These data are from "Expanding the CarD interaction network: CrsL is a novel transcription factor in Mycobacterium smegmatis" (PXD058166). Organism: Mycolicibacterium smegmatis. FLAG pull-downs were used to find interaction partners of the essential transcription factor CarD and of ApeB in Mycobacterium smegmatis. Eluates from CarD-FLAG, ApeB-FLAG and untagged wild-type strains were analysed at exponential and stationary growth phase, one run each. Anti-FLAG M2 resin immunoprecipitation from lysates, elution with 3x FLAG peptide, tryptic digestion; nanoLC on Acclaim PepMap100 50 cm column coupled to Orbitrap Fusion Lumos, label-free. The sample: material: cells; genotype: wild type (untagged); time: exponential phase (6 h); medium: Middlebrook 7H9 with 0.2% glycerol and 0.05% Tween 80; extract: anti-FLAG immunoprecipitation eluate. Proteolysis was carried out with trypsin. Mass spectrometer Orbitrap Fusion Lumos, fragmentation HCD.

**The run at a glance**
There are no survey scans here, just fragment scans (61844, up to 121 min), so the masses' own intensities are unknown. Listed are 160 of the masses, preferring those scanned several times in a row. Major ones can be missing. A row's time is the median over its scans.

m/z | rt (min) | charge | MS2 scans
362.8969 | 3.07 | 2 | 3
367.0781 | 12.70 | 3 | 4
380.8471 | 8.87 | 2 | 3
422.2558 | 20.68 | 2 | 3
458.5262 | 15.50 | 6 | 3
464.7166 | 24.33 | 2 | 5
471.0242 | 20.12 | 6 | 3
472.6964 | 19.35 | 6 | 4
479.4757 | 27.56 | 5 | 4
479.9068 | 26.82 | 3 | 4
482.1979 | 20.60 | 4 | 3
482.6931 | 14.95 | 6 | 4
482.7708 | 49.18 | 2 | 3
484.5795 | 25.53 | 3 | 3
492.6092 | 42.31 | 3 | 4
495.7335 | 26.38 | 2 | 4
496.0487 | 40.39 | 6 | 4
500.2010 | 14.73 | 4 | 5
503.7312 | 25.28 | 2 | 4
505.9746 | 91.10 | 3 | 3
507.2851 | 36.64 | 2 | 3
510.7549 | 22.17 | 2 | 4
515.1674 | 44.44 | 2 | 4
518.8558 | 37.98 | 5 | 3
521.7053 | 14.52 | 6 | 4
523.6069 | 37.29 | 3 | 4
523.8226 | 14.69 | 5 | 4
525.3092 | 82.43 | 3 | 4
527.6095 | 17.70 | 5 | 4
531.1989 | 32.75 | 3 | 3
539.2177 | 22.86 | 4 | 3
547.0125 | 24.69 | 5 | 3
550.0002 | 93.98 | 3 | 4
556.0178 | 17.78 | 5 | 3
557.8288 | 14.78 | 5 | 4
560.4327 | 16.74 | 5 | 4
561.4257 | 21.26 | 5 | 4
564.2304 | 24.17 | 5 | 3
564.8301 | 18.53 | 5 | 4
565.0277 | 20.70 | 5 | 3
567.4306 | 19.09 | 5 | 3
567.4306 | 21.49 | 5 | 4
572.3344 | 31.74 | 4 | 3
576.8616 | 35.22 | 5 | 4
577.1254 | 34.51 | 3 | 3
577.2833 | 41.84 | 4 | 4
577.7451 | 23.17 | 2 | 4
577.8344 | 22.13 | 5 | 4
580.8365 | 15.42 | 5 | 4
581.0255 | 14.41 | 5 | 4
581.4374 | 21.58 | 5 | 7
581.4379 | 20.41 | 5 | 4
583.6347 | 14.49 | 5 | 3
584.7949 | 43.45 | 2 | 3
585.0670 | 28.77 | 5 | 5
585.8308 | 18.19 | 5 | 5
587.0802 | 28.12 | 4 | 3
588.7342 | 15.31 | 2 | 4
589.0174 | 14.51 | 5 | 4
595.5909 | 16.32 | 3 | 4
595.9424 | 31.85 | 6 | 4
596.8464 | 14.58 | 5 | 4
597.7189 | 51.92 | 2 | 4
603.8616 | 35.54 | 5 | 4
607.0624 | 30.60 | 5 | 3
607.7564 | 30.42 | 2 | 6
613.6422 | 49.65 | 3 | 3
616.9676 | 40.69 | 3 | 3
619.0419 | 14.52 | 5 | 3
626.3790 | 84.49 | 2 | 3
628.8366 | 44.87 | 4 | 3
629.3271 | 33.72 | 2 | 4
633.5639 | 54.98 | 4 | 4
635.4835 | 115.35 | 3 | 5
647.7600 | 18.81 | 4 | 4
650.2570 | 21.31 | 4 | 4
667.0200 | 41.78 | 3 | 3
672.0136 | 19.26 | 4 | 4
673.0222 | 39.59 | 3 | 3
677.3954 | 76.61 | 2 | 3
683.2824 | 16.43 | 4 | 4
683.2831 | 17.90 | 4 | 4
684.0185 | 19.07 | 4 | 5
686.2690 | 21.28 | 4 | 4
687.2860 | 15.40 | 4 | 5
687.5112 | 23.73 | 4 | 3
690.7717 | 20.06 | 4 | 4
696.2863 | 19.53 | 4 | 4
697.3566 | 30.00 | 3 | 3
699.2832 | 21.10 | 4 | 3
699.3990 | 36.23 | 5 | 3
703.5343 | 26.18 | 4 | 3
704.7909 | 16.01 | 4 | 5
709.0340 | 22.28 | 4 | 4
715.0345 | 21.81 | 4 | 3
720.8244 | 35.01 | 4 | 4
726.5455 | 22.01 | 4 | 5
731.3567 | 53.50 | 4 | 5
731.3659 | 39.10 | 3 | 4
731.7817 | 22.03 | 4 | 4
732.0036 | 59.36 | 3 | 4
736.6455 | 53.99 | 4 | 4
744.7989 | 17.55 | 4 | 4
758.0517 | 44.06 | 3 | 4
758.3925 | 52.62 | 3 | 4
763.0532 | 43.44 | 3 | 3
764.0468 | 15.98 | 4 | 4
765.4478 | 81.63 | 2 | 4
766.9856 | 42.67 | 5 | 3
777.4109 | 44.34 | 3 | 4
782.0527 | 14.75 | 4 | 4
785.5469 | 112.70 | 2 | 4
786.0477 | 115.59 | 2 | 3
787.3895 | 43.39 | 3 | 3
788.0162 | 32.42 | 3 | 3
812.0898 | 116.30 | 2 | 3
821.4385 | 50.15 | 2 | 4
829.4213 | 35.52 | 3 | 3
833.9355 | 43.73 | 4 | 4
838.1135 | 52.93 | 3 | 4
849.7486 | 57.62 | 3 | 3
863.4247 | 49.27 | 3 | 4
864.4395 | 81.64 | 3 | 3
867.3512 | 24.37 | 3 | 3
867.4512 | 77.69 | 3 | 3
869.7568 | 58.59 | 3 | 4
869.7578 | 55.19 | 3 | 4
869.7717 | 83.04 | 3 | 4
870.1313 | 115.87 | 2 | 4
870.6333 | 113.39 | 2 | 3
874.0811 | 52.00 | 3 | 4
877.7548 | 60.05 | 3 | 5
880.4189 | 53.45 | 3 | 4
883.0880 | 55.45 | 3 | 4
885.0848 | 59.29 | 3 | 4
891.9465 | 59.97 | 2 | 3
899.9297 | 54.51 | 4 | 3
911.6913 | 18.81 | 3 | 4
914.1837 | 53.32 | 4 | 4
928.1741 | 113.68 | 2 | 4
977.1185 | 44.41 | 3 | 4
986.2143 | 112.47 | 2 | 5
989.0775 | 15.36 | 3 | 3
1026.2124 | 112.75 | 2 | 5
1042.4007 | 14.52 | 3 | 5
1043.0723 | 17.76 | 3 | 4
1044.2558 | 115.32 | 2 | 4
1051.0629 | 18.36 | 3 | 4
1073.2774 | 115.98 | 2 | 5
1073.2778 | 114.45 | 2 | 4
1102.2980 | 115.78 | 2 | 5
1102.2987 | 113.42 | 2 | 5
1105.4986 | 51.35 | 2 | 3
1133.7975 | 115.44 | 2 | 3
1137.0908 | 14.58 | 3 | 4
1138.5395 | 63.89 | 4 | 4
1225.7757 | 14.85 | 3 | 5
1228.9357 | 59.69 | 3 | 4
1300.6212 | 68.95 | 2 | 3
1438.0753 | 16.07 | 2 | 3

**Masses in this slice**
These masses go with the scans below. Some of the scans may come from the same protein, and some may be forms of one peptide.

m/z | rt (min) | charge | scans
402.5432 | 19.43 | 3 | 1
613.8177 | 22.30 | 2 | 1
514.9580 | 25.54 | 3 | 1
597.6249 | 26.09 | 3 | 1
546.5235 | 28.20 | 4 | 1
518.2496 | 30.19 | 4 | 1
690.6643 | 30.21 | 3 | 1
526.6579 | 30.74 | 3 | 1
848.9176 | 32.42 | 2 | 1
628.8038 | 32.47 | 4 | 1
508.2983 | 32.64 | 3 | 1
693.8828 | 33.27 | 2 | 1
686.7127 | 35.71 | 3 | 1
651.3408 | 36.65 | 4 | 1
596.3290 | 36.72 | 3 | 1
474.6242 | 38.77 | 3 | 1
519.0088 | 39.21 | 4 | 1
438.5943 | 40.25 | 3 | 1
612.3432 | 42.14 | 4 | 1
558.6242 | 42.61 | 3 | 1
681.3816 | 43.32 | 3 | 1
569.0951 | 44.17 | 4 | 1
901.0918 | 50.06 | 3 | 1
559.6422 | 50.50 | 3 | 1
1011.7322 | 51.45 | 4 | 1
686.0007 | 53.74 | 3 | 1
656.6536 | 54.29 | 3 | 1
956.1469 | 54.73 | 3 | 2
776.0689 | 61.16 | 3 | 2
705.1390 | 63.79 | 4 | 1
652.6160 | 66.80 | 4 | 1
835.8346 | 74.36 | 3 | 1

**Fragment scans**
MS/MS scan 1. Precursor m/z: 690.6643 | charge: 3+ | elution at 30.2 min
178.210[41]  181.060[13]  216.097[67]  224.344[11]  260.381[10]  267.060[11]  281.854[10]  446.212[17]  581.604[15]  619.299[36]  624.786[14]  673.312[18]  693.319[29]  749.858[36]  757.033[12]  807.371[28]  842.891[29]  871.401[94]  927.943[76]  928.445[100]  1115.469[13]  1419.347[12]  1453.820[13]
Sequences that fit:
  SQLGADIHEIDNAASRC(+57.02)GR: 90%
From: Fatty acid synthase (MSMEI_4637, I7GCU8)
Fragment matches: [(216.097, "b2"), (446.212, "y8 2+"), (624.786, "y11 2+"), (693.319, "y12 2+"), (749.858, "y13 2+"), (807.371, "y14 2+"), (842.891, "y15 2+"), (871.401, "y16 2+"), (927.943, "y17 2+"), (928.445, "y17 2+ 13C")]

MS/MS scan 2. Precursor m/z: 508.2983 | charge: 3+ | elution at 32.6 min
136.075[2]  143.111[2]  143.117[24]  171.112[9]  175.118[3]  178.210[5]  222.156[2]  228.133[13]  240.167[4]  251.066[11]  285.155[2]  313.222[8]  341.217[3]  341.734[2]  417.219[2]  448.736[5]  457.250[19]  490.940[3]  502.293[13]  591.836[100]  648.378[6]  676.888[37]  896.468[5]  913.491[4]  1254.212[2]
Sequences that fit:
  GLGIGIVPAATRGGQR: 90%
From: Fatty acid synthase (MSMEI_4637, I7GCU8)
Fragment matches: [(143.117, "a2"), (171.112, "b2"), (175.118, "y1"), (228.133, "b3"), (313.222, "a4"), (341.217, "b4"), (417.219, "y4"), (448.736, "y9-NH3 2+"), (457.250, "y9 2+"), (502.293, "precursor-H2O 3+"), (591.836, "y12 2+"), (648.378, "y13 2+"), (676.888, "y14 2+"), (896.468, "y9-NH3"), (913.491, "y9")]

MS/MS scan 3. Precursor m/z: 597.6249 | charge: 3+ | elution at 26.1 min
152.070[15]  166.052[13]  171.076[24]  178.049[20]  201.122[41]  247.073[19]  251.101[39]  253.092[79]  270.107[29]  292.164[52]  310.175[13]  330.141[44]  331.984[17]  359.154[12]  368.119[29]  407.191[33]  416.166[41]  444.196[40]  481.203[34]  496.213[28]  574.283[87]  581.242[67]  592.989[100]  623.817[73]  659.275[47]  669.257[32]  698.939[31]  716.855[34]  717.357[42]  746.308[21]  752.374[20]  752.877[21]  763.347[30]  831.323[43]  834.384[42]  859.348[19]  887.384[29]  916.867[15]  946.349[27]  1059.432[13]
Sequences that fit:
  GTEAWVGAGKAANGMASGR: 90%
From: Fatty acid synthase (MSMEI_4637, I7GCU8)
Fragment matches: [(270.107, "b3-H2O"), (359.154, "b4"), (574.283, "y13 2+"), (623.817, "y14 2+"), (716.855, "y15 2+"), (717.357, "y15 2+ 13C"), (752.374, "y16 2+"), (752.877, "y16 2+ 13C"), (763.347, "y8"), (834.384, "y9")]

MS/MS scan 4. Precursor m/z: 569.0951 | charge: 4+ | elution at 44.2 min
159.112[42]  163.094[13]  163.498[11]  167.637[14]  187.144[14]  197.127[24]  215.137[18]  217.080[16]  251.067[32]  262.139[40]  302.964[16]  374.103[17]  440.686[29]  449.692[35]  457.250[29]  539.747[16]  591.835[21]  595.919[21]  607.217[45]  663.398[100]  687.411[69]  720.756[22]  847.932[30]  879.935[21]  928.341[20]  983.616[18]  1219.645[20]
Sequences that fit:
  LTAPVIRGLGIGIVPAATRGGQR: 60%
From: Fatty acid synthase (MSMEI_4637, I7GCU8), if the peptide is right
Fragment matches: [(187.144, "a2"), (197.127, "b2-H2O"), (215.137, "b2"), (457.250, "y9 2+"), (591.835, "y12 2+"), (663.398, "y20 3+"), (720.756, "y22 3+")]

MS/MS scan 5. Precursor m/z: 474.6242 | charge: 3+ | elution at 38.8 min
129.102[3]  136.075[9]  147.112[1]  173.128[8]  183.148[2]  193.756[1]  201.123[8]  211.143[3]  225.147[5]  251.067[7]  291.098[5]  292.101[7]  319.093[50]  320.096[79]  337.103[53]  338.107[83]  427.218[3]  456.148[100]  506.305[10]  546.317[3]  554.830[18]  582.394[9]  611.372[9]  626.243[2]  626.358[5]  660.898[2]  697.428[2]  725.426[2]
Sequences that fit:
  TVLPPVLSIRNGR: 90%
From: Fatty acid synthase (MSMEI_4637, I7GCU8)
Fragment matches: [(173.128, "a2"), (201.123, "b2"), (506.305, "y9 2+"), (546.317, "y10-NH3 2+"), (554.830, "y10 2+"), (611.372, "y11 2+")]

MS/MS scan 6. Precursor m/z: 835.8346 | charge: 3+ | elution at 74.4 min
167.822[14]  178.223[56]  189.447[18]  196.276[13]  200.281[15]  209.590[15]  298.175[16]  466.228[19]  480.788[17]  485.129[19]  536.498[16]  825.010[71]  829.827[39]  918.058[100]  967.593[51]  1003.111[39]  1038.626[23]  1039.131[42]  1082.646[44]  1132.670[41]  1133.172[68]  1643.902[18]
Sequences that fit:
  QLTSAAVSVPGVLLTQIAAVRALAR: 90%
From: Fatty acid synthase (MSMEI_4637, I7GCU8)
Fragment matches: [(825.010, "y16 2+"), (829.827, "precursor-H2O 3+"), (918.058, "y18 2+"), (967.593, "y19 2+"), (1003.111, "y20 2+"), (1132.670, "y23 2+"), (1133.172, "y23 2+ 13C")]

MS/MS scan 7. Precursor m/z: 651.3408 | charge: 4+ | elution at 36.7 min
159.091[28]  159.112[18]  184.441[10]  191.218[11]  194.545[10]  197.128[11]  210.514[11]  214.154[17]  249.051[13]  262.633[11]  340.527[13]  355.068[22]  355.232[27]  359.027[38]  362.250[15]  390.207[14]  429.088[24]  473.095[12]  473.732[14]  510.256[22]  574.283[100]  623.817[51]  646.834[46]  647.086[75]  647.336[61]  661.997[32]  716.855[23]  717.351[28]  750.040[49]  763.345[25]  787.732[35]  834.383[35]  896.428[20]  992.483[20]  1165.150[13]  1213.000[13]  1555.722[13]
Against scan 3, the neutral mass is about 811.48 Da heavier. The peaks in common include scan 3's y8, y9, y13 2+, y14 2+ and y15 2+.
Sequences that fit:
  QLLVETKGTEAWVGAGKAANGMASGR: 90%
From: Fatty acid synthase (MSMEI_4637, I7GCU8)
Fragment matches: [(159.091, "imm(W)"), (214.154, "a2"), (355.232, "b3"), (390.207, "y4"), (510.256, "y11 2+"), (574.283, "y13 2+"), (623.817, "y14 2+"), (646.834, "precursor-H2O 4+"), (647.086, "precursor-NH3 4+"), (647.336, "precursor-NH3 4+ 13C"), (716.855, "y15 2+"), (717.351, "y15 2+ 13C"), (750.040, "y23 3+"), (763.345, "y8"), (787.732, "y24 3+"), (834.383, "y9")]

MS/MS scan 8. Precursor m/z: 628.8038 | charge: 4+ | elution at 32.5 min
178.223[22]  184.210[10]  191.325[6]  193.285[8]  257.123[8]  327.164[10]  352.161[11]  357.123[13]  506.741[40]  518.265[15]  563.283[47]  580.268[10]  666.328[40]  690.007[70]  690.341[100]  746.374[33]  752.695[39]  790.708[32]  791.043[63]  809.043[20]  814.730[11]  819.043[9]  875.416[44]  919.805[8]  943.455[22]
Sequences that fit:
  AANGMASGRSQLGADIHEIDNAASR: 90%
From: Fatty acid synthase (MSMEI_4637, I7GCU8)
Fragment matches: [(257.123, "b3"), (506.741, "y9 2+"), (518.265, "y5"), (563.283, "y10 2+"), (666.328, "y19 3+"), (690.007, "y20 3+"), (690.341, "y20 3+ 13C"), (746.374, "y7"), (752.695, "y22 3+"), (790.708, "y23 3+"), (791.043, "y23 3+ 13C"), (875.416, "y8")]

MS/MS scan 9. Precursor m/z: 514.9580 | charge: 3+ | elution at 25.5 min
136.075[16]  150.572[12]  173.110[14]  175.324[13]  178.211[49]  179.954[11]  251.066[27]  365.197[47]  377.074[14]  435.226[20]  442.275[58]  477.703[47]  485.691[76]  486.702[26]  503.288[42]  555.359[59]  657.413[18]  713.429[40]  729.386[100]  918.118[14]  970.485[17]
Sequences that fit:
  RSVVITGTPEQLSR: 90%
From: Fatty acid synthase (MSMEI_4637, I7GCU8)
Fragment matches: [(365.197, "y6 2+"), (435.226, "y8-H2O 2+"), (442.275, "b4"), (503.288, "y4"), (555.359, "b5"), (713.429, "b7"), (729.386, "y6"), (970.485, "y9-H2O")]

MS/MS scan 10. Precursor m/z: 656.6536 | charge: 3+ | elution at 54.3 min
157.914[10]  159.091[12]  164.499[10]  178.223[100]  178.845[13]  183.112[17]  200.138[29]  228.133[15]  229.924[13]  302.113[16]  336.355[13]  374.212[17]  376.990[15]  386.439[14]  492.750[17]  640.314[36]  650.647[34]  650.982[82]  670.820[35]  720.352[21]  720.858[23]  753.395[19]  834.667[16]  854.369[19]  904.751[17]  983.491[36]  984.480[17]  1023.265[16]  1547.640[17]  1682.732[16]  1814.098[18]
Sequences that fit:
  QVDWVDEITELHEAGAR: 90%
From: Fatty acid synthase (MSMEI_4637, I7GCU8)
Fragment matches: [(159.091, "imm(W)"), (200.138, "a2"), (228.133, "b2"), (302.113, "DW internal"), (374.212, "y4"), (640.314, "y6"), (650.647, "precursor-H2O 3+"), (650.982, "precursor-NH3 3+"), (670.820, "y12 2+"), (720.352, "y13 2+"), (720.858, "y13 2+ 13C"), (753.395, "y7"), (854.369, "b7-H2O"), (983.491, "y9")]

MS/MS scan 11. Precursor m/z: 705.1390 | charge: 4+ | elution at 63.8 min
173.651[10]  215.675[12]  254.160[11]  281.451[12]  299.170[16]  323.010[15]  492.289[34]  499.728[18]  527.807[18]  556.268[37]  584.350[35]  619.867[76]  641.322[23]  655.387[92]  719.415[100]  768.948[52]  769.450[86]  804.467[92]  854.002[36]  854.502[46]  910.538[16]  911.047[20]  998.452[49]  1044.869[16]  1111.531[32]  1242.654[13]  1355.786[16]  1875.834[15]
Sequences that fit:
  SDAPRGEDAVLVAVQAALAGRPGVLTGAR: 90%
From: Decaprenylphosphoryl-5-phosphoribose phosphatase (MSMEG_6402, A0R627)
Fragment matches: [(254.160, "PR internal"), (299.170, "AVQ internal"), (492.289, "y10 2+"), (499.728, "b10 2+"), (527.807, "y11 2+"), (556.268, "b11 2+"), (584.350, "y12 2+"), (619.867, "y13 2+"), (641.322, "b13 2+"), (655.387, "y14 2+"), (719.415, "y15 2+"), (768.948, "y16 2+"), (769.450, "y16 2+ 13C"), (804.467, "y17 2+"), (854.002, "y18 2+"), (854.502, "y18 2+ 13C"), (910.538, "y19 2+"), (911.047, "y19 2+ 13C"), (998.452, "b10"), (1111.531, "b11")]

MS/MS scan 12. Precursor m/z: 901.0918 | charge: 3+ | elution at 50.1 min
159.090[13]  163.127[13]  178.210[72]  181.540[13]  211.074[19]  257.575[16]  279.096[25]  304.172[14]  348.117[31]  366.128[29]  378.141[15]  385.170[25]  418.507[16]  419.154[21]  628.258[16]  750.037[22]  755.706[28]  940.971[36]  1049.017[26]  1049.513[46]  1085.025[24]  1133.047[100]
Sequences that fit:
  YDSAPATDGSGTALGWTVAWKNNYR: 60%
From: Streptavidin (P22629, Streptomyces avidinii), a common contaminant, if the peptide is right
Fragment matches: [(159.090, "imm(W)"), (279.096, "b2"), (348.117, "b3-H2O"), (366.128, "b3"), (385.170, "PATD internal"), (419.154, "b4-H2O"), (940.971, "y17 2+"), (1049.017, "y19 2+"), (1049.513, "y19 2+ 13C"), (1133.047, "y21 2+")]

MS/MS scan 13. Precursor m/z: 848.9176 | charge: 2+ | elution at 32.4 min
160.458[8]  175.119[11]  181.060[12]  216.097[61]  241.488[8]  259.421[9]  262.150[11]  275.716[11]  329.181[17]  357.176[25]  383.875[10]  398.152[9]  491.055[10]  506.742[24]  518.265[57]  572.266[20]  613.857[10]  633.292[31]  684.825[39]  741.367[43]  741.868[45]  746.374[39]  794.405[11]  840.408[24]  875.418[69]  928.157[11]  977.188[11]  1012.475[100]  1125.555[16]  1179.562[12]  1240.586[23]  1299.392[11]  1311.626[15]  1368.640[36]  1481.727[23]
Against scan 1, the neutral mass is about 373.15 Da lighter. Recurring here: scan 1's b2. Shifted by that mass, divided by the ion's charge: that scan's y12 2+ to 506.742 (y9 2+ here), y16 2+ to 684.825 (y13 2+ here), y17 2+ to 741.367 (y14 2+ here).
Sequences that fit:
  SQLGADIHEIDNAASR: 99%
From: Fatty acid synthase (MSMEI_4637, I7GCU8)
Fragment matches: [(175.119, "y1"), (216.097, "b2"), (262.150, "y2"), (329.181, "b3"), (357.176, "LGAD internal"), (506.742, "y9 2+"), (518.265, "y5"), (572.266, "b6"), (633.292, "y6"), (684.825, "y13 2+"), (741.367, "y14 2+"), (741.868, "y14 2+ 13C"), (746.374, "y7"), (875.418, "y8"), (1012.475, "y9"), (1125.555, "y10"), (1179.562, "b11"), (1240.586, "y11"), (1311.626, "y12"), (1368.640, "y13"), (1481.727, "y14")]

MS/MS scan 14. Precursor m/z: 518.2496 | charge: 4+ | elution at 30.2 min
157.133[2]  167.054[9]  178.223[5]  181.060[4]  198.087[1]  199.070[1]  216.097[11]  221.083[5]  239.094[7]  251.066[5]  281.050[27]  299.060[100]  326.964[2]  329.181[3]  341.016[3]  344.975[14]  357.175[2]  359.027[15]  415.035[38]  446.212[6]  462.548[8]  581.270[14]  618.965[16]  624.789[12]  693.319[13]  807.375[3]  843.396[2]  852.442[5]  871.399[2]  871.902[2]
The same neutral mass as scan 1, at another charge and at about the same time. Shared peaks include scan 1's b2, y8 2+, y11 2+, y12 2+, y14 2+ and y16 2+.
Sequences that fit:
  SQLGADIHEIDNAASRC(+57.02)GR: 90%
From: Fatty acid synthase (MSMEI_4637, I7GCU8)
Fragment matches: [(198.087, "b2-H2O"), (199.070, "b2-NH3"), (216.097, "b2"), (329.181, "b3"), (357.175, "LGAD internal"), (446.212, "y8 2+"), (462.548, "y12 3+"), (581.270, "y16 3+"), (618.965, "y17 3+"), (624.789, "y11 2+"), (693.319, "y12 2+"), (807.375, "y14 2+"), (871.399, "y16 2+"), (871.902, "y16 2+ 13C")]

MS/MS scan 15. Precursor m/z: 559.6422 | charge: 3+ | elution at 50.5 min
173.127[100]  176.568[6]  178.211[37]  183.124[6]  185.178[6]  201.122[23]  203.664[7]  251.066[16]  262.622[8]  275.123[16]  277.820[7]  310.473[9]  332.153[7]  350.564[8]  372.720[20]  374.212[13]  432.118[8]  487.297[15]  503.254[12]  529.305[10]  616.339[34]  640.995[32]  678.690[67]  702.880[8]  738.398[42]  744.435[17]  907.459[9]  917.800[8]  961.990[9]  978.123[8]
Sequences that fit:
  SLAERIVYGALEQAR selected as M+1: 90%
From: Small ribosomal subunit protein uS7 (rpsG, A0QS97)
Fragment matches: [(173.127, "a2"), (201.122, "b2"), (374.212, "y3"), (503.254, "y4"), (616.339, "y5"), (702.880, "y12 2+"), (738.398, "y13 2+"), (907.459, "y8")]

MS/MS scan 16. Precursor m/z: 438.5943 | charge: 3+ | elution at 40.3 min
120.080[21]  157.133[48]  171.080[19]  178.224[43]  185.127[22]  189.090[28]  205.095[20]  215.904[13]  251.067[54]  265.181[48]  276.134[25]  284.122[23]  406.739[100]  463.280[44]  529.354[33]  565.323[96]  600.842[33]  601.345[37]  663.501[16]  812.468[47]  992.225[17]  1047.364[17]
Sequences that fit:
  LAGFLPADVRVR: 90%
From: tRNA pseudouridine synthase A (truA, I7FGI9)
Fragment matches: [(120.080, "imm(F)"), (157.133, "a2"), (185.127, "b2"), (205.095, "GF internal"), (265.181, "y4 2+"), (276.134, "AGF internal"), (284.122, "PAD internal"), (406.739, "y7 2+"), (463.280, "y8 2+"), (529.354, "y4"), (565.323, "y10 2+"), (600.842, "y11 2+"), (601.345, "y11 2+ 13C"), (812.468, "y7")]

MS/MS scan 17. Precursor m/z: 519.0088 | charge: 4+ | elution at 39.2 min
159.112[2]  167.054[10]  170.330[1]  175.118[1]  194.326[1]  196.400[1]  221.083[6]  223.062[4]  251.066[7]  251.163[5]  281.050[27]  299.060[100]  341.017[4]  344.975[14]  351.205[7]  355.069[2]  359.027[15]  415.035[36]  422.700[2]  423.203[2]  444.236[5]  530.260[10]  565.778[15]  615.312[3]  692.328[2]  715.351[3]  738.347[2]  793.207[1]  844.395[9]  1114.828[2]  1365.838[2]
Sequences that fit:
  C(+57.02)GRLLDEVAGDADAVAERR: 90%
From: Fatty acid synthase (MSMEI_4637, I7GCU8)
Fragment matches: [(175.118, "y1"), (351.205, "y6 2+"), (422.700, "b7 2+"), (423.203, "b7 2+ 13C"), (444.236, "y8 2+"), (530.260, "y10 2+"), (565.778, "y11 2+"), (615.312, "y12 2+"), (715.351, "b6"), (844.395, "b7")]

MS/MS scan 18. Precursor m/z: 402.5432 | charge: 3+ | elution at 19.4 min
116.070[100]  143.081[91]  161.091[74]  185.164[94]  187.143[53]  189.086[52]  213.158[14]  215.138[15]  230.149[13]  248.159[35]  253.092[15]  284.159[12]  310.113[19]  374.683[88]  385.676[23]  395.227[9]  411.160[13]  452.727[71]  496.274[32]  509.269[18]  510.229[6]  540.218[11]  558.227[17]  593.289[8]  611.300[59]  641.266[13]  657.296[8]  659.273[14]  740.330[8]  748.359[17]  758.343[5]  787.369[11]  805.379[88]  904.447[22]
Sequences that fit:
  STLVGHDTFTK: 99%
From: Streptavidin (P22629, Streptomyces avidinii), a common contaminant
Fragment matches: [(116.070, "y2-NH3 2+"), (161.091, "a2"), (185.164, "LV-CO internal"), (187.143, "TL-CO internal"), (189.086, "b2"), (213.158, "LV internal"), (215.138, "TL internal"), (230.149, "y2-H2O"), (248.159, "y2"), (253.092, "HD internal"), (284.159, "b3-H2O"), (310.113, "GHD internal"), (374.683, "y6 2+"), (395.227, "y3"), (411.160, "GHDT internal"), (452.727, "y8 2+"), (496.274, "y4"), (509.269, "y9 2+"), (593.289, "y5-H2O"), (611.300, "y5"), (748.359, "y6"), (787.369, "y7-H2O"), (805.379, "y7"), (904.447, "y8")]

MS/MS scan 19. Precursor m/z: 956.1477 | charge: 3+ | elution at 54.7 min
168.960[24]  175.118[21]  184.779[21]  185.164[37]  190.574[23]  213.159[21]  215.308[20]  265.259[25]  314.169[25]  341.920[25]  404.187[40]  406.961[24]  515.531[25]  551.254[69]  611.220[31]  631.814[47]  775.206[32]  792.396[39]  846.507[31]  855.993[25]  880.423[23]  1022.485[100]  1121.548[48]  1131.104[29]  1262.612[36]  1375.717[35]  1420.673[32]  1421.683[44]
Sequences that fit:
  IVAAAANAGHWAELAGGGQVTEQIFNDR: 90%
From: Fatty acid synthase (MSMEI_4637, I7GCU8)
Fragment matches: [(175.118, "y1"), (185.164, "a2"), (213.159, "b2"), (314.169, "AEL internal"), (404.187, "y3"), (551.254, "y4"), (631.814, "b13 2+"), (792.396, "y6"), (1022.485, "y8"), (1121.548, "y9"), (1262.612, "b13"), (1420.673, "y13"), (1421.683, "y13 13C")]

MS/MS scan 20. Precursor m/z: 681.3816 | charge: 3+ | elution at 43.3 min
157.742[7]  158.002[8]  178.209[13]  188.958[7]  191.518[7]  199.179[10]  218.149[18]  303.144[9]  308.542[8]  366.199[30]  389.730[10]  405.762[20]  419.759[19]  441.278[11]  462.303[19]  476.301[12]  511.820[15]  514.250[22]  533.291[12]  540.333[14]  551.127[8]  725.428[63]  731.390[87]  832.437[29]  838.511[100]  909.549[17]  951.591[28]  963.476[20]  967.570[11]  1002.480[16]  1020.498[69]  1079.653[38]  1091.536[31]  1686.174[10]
Sequences that fit:
  LTGRSPILLAGMTPTTVDAK: 90%
From: Fatty acid synthase (MSMEI_4637, I7GCU8)
Fragment matches: [(218.149, "y2"), (366.199, "y7 2+"), (419.759, "b8 2+"), (476.301, "b9 2+"), (511.820, "b10 2+"), (514.250, "PTTVD internal"), (533.291, "y5"), (540.333, "b11 2+"), (725.428, "b7"), (731.390, "y7"), (832.437, "y8"), (838.511, "b8"), (951.591, "b9"), (963.476, "y9"), (1002.480, "y10-H2O"), (1020.498, "y10"), (1079.653, "b11"), (1091.536, "y11")]

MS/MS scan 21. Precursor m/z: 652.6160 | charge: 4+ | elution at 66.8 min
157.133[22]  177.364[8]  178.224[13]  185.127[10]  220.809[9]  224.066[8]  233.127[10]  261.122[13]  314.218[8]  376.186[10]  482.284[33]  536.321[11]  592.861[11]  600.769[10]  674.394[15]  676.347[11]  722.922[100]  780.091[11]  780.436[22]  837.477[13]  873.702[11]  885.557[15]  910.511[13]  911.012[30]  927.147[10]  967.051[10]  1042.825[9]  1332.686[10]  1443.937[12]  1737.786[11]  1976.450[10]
Sequences that fit:
  AIQFNTLFLDPYLWKLQVGGKR: 90%
From: Fatty acid synthase (MSMEI_4637, I7GCU8)
Fragment matches: [(157.133, "a2"), (185.127, "b2"), (233.127, "PY-CO internal"), (261.122, "PY internal"), (376.186, "FLD internal"), (482.284, "y12 3+"), (536.321, "y9 2+"), (592.861, "y10 2+"), (674.394, "y11 2+"), (722.922, "y12 2+"), (780.436, "y13 2+"), (885.557, "y8"), (910.511, "y15 2+"), (967.051, "y16 2+")]

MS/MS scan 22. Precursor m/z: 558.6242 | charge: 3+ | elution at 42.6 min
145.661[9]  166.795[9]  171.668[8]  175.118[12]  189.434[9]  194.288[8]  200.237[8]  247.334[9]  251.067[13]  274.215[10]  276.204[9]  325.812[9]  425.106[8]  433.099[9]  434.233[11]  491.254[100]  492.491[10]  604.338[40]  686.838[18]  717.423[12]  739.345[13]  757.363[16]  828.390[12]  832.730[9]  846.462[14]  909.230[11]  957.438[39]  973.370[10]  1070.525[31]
Sequences that fit:
  RSPEWTAELLGATSR: 99%
From: tRNA pseudouridine synthase A (truA, I7FGI9)
Fragment matches: [(175.118, "y1"), (434.233, "y4"), (491.254, "y5"), (604.338, "y6"), (717.423, "y7"), (739.345, "b6-H2O"), (757.363, "b6"), (828.390, "b7"), (846.462, "y8"), (957.438, "b8"), (1070.525, "b9")]

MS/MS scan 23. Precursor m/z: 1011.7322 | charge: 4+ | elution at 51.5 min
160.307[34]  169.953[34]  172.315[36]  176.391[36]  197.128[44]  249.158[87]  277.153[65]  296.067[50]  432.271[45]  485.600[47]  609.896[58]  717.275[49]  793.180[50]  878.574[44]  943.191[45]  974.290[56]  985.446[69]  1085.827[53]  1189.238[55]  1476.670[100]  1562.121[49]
Sequences that fit:
  IYFGPVISNTPADYAIVGKTGDTDREYDYETNTETK: 60%
From: UPF0182 protein MSMEG_1959/MSMEI_1915 (MSMEG_1959, A0QTT7), if the peptide is right
Fragment matches: [(249.158, "a2"), (277.153, "b2"), (985.446, "y8"), (1476.670, "y26 2+")]

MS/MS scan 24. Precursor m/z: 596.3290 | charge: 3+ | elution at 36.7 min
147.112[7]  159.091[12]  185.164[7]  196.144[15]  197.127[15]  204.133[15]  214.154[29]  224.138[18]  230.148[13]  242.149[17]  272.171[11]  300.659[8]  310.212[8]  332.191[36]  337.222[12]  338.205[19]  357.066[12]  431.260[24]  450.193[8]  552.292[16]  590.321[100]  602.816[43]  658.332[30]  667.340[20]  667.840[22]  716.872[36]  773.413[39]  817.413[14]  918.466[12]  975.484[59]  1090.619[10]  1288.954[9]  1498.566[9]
Sequences that fit:
  QLLVETKGTEAWVGAGK: 99%
From: Fatty acid synthase (MSMEI_4637, I7GCU8)
Fragment matches: [(147.112, "y1"), (159.091, "imm(W)"), (204.133, "y2"), (214.154, "a2"), (224.138, "b2-H2O"), (230.148, "TK internal"), (242.149, "b2"), (300.659, "y6-NH3 2+"), (332.191, "y4"), (337.222, "b3-H2O"), (338.205, "b3-NH3"), (431.260, "y5"), (552.292, "y11 2+"), (590.321, "precursor-H2O 3+"), (602.816, "y12 2+"), (658.332, "y13-H2O 2+"), (667.340, "y13 2+"), (667.840, "y13 2+ 13C"), (716.872, "y14 2+"), (773.413, "y15 2+"), (817.413, "y8"), (918.466, "y9"), (975.484, "y10")]

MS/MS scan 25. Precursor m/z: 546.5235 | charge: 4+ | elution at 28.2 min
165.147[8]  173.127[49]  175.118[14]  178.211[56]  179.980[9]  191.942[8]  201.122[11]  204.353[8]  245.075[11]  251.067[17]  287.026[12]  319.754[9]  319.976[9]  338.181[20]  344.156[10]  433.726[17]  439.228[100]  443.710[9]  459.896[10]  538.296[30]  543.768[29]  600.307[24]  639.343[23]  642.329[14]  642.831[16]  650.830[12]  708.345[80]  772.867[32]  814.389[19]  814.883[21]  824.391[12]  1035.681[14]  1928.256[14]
Sequences that fit:
  SIEATRHAYGLTDETVTYR: 99%
From: UPF0182 protein MSMEG_1959/MSMEI_1915 (MSMEG_1959, A0QTT7)
Fragment matches: [(173.127, "a2"), (175.118, "y1"), (201.122, "b2"), (245.075, "DE internal"), (338.181, "y2"), (433.726, "b8 2+"), (439.228, "y3"), (538.296, "y4"), (543.768, "b10 2+"), (600.307, "b11 2+"), (639.343, "y5"), (650.830, "b12 2+"), (708.345, "b13 2+"), (772.867, "b14 2+"), (814.389, "b15-H2O 2+"), (814.883, "b15-NH3 2+")]

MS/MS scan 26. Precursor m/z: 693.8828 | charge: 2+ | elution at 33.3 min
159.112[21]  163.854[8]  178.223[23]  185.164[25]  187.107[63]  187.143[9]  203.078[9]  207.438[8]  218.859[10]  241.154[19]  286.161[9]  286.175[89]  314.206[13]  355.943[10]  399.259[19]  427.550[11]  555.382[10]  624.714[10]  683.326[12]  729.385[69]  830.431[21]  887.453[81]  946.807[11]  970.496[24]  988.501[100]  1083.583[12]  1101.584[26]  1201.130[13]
Relative to scan 9, this peptide measures about 156.10 Da lighter. Shared peaks include that scan's y6. Shifted by that mass: scan 9's b4 to 286.175 (b3 here), b5 to 399.259 (b4 here).
Sequences that fit:
  SVVITGTPEQLSR: 99%
From: Fatty acid synthase (MSMEI_4637, I7GCU8)
Fragment matches: [(159.112, "a2"), (187.107, "b2"), (286.175, "b3"), (314.206, "VIT internal"), (399.259, "b4"), (729.385, "y6"), (830.431, "y7"), (887.453, "y8"), (970.496, "y9-H2O"), (988.501, "y9"), (1083.583, "y10-H2O"), (1101.584, "y10")]

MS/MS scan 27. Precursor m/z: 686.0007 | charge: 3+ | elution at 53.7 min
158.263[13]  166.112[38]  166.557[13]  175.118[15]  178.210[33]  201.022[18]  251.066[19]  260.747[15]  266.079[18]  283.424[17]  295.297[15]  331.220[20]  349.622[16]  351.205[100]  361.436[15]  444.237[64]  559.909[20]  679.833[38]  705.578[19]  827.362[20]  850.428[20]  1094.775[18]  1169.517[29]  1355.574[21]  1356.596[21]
Sequences that fit:
  C(+39.99)GRLLDEVAGDADAVAERR: 40%
From: Fatty acid synthase (MSMEI_4637, I7GCU8), if the peptide is right
Fragment matches: [(166.112, "y2 2+"), (175.118, "y1"), (331.220, "y2"), (351.205, "y6 2+"), (444.237, "y8 2+"), (679.833, "y13 2+"), (827.362, "b7"), (850.428, "y16 2+"), (1169.517, "b11"), (1355.574, "b13")]

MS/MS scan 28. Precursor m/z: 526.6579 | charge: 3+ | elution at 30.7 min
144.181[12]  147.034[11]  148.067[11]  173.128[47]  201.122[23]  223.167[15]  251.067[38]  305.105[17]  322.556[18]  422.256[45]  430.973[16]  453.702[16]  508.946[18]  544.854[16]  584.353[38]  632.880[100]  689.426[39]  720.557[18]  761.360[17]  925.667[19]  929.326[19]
Relative to scan 5, the neutral mass is about 156.10 Da heavier. Recurring here: that scan's b2. Shifted by that mass, divided by the ion's charge: scan 5's y9 2+ to 584.353 (y10 2+ here), y10 2+ to 632.880 (y11 2+ here), y11 2+ to 689.426 (y12 2+ here).
Sequences that fit:
  TVLPPVLSIRNGRR: 60%
From: Fatty acid synthase (MSMEI_4637, I7GCU8), if the peptide is right
Fragment matches: [(173.128, "a2"), (201.122, "b2"), (422.256, "y11 3+"), (584.353, "y10 2+"), (632.880, "y11 2+"), (689.426, "y12 2+")]

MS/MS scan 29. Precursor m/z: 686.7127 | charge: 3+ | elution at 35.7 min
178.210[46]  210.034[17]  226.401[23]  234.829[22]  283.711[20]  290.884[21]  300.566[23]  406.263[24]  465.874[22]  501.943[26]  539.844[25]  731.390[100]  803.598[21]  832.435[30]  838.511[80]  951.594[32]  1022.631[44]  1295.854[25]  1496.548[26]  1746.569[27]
Relative to scan 20, the neutral mass is about 15.99 Da heavier. The peaks in common include that scan's b8, b9, y7 and y8.
Sequences that fit:
  LTGRSPILLAGM(+15.99)TPTTVDAK: 90%
From: Fatty acid synthase (MSMEI_4637, I7GCU8)
Fragment matches: [(731.390, "y7"), (832.435, "y8"), (838.511, "b8"), (951.594, "b9"), (1022.631, "b10")]

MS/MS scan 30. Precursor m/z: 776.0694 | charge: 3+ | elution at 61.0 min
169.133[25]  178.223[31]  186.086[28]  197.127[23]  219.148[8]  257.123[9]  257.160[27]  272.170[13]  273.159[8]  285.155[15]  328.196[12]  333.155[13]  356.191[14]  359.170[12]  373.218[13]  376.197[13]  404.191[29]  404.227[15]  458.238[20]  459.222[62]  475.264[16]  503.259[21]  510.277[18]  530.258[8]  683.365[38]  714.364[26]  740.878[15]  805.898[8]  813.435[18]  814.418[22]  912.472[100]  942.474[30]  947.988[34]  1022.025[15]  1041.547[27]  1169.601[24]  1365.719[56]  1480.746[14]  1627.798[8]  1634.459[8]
Sequences that fit:
  GGAVFAPVFDPVQVEVGFHTPR: 99%
From: Fatty acid synthase (MSMEI_4637, I7GCU8)
Fragment matches: [(169.133, "PV-CO internal"), (186.086, "b3"), (197.127, "PV internal"), (257.160, "a4"), (272.170, "y2"), (285.155, "b4"), (356.191, "y3-NH3"), (373.218, "y3"), (459.222, "PVFD internal"), (475.264, "a6"), (503.259, "b6"), (510.277, "y4"), (683.365, "y12 2+"), (714.364, "y6"), (740.878, "y13 2+"), (805.898, "y14-NH3 2+"), (813.435, "y7"), (814.418, "y14 2+"), (912.472, "y16 2+"), (942.474, "y8"), (947.988, "y17 2+"), (1041.547, "y9"), (1169.601, "y10"), (1365.719, "y12"), (1480.746, "y13")]

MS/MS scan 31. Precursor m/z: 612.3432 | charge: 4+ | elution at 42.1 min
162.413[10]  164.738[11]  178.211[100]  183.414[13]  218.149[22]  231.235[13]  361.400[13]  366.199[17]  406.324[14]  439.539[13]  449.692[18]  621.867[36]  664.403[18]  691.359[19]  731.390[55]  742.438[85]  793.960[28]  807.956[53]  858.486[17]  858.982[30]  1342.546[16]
Against scan 20, the neutral mass is about 404.22 Da heavier. The peaks in common include that scan's y2, y7 and y7 2+. Moved by the same mass, divided by the ion's charge: that scan's b8 2+ to 621.867 (b11 2+ here), b11 2+ to 742.438 (b14 2+ here).
Sequences that fit:
  FTRLTGRSPILLAGMTPTTVDAK: 60%
From: Fatty acid synthase (MSMEI_4637, I7GCU8), if the peptide is right
Fragment matches: [(218.149, "y2"), (366.199, "y7 2+"), (621.867, "b11 2+"), (731.390, "y7"), (742.438, "b14 2+"), (807.956, "b15 2+"), (858.486, "b16 2+"), (858.982, "b16 2+ 13C")]

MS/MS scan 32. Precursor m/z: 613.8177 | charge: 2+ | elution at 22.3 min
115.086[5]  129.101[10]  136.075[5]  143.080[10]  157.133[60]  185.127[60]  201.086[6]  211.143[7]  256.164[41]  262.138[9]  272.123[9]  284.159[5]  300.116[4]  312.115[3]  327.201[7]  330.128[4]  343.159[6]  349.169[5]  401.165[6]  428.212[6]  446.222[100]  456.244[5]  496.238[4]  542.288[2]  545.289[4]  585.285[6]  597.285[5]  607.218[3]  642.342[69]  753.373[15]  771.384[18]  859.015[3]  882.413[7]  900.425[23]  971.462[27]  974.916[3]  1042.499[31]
Sequences that fit:
  ALAAEEPVPSDK: 99%
From: Fatty acid synthase (MSMEI_4637, I7GCU8)
Fragment matches: [(115.086, "AA-CO internal"), (129.101, "y1-H2O"), (143.080, "AA internal"), (157.133, "a2"), (185.127, "b2"), (201.086, "AE internal"), (256.164, "b3"), (262.138, "y2"), (272.123, "AAE internal"), (284.159, "VPS internal"), (300.116, "PSD internal"), (312.115, "AEE-H2O internal"), (327.201, "b4"), (330.128, "AEE internal"), (349.169, "y3"), (401.165, "AAEE internal"), (428.212, "y4-H2O"), (446.222, "y4"), (456.244, "b5"), (496.238, "PVPSD internal"), (545.289, "y5"), (585.285, "b6"), (642.342, "y6"), (753.373, "y7-H2O"), (771.384, "y7"), (882.413, "y8-H2O"), (900.425, "y8"), (971.462, "y9"), (1042.499, "y10")]

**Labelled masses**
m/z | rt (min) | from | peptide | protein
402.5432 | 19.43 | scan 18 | STLVGHDTFTK | Streptavidin (P22629) of Streptomyces avidinii, a contaminant
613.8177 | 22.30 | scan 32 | ALAAEEPVPSDK | Fatty acid synthase (I7GCU8)
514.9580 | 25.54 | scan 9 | RSVVITGTPEQLSR | Fatty acid synthase (I7GCU8)
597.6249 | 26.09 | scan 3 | GTEAWVGAGKAANGMASGR | Fatty acid synthase (I7GCU8)
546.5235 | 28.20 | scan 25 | SIEATRHAYGLTDETVTYR | MSMEG_1959
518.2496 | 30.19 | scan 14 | SQLGADIHEIDNAASRC(+57.02)GR | Fatty acid synthase (I7GCU8)
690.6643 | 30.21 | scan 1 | SQLGADIHEIDNAASRC(+57.02)GR | Fatty acid synthase (I7GCU8)
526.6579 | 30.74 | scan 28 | TVLPPVLSIRNGRR (uncertain) | Fatty acid synthase (I7GCU8), if the peptide is right
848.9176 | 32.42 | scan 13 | SQLGADIHEIDNAASR | Fatty acid synthase (I7GCU8)
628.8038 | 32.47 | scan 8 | AANGMASGRSQLGADIHEIDNAASR | Fatty acid synthase (I7GCU8)
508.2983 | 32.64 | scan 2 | GLGIGIVPAATRGGQR | Fatty acid synthase (I7GCU8)
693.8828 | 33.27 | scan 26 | SVVITGTPEQLSR | Fatty acid synthase (I7GCU8)
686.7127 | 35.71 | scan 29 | LTGRSPILLAGM(+15.99)TPTTVDAK | Fatty acid synthase (I7GCU8)
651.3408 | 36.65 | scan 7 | QLLVETKGTEAWVGAGKAANGMASGR | Fatty acid synthase (I7GCU8)
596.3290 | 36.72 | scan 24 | QLLVETKGTEAWVGAGK | Fatty acid synthase (I7GCU8)
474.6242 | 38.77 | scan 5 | TVLPPVLSIRNGR | Fatty acid synthase (I7GCU8)
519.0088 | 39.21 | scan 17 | C(+57.02)GRLLDEVAGDADAVAERR | Fatty acid synthase (I7GCU8)
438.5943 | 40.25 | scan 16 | LAGFLPADVRVR | truA
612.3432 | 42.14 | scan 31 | FTRLTGRSPILLAGMTPTTVDAK (uncertain) | Fatty acid synthase (I7GCU8), if the peptide is right
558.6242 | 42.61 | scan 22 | RSPEWTAELLGATSR | truA
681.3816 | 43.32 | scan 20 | LTGRSPILLAGMTPTTVDAK | Fatty acid synthase (I7GCU8)
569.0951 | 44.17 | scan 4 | LTAPVIRGLGIGIVPAATRGGQR (uncertain) | Fatty acid synthase (I7GCU8), if the peptide is right
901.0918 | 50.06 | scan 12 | YDSAPATDGSGTALGWTVAWKNNYR (uncertain) | Streptavidin (P22629) of Streptomyces avidinii, a contaminant, if the peptide is right
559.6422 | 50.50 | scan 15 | SLAERIVYGALEQAR selected as M+1 | rpsG
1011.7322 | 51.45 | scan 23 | IYFGPVISNTPADYAIVGKTGDTDREYDYETNTETK (uncertain) | MSMEG_1959, if the peptide is right
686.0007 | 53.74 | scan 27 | C(+39.99)GRLLDEVAGDADAVAERR (only a guess) | Fatty acid synthase (I7GCU8), if the peptide is right
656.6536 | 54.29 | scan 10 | QVDWVDEITELHEAGAR | Fatty acid synthase (I7GCU8)
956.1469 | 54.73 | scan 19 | IVAAAANAGHWAELAGGGQVTEQIFNDR | Fatty acid synthase (I7GCU8)
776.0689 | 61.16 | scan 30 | GGAVFAPVFDPVQVEVGFHTPR | Fatty acid synthase (I7GCU8)
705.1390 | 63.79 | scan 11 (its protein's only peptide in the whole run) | SDAPRGEDAVLVAVQAALAGRPGVLTGAR | MSMEG_6402 (rests on one peptide)
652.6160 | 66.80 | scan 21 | AIQFNTLFLDPYLWKLQVGGKR | Fatty acid synthase (I7GCU8)
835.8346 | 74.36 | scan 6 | QLTSAAVSVPGVLLTQIAAVRALAR | Fatty acid synthase (I7GCU8)

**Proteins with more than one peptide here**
- Scans 1, 2, 3, 5, 6, 7, 8, 9, 10, 13, 14, 17, 19, 20, 21, 24, 26, 29, 30 and 32: 18 peptides of Fatty acid synthase (MSMEI_4637, I7GCU8). These scans cover residues 106-142, 231-257, 279-300, 333-349, 370-385, 424-471, 484-505 and 663-723 of its 3089 residues. Scans 4, 27, 28 and 31 may belong here too.
- Scans 16 and 22: 2 peptides of tRNA pseudouridine synthase A (truA, I7FGI9). These scans cover residues 113-124 and 245-259 of its 302 residues.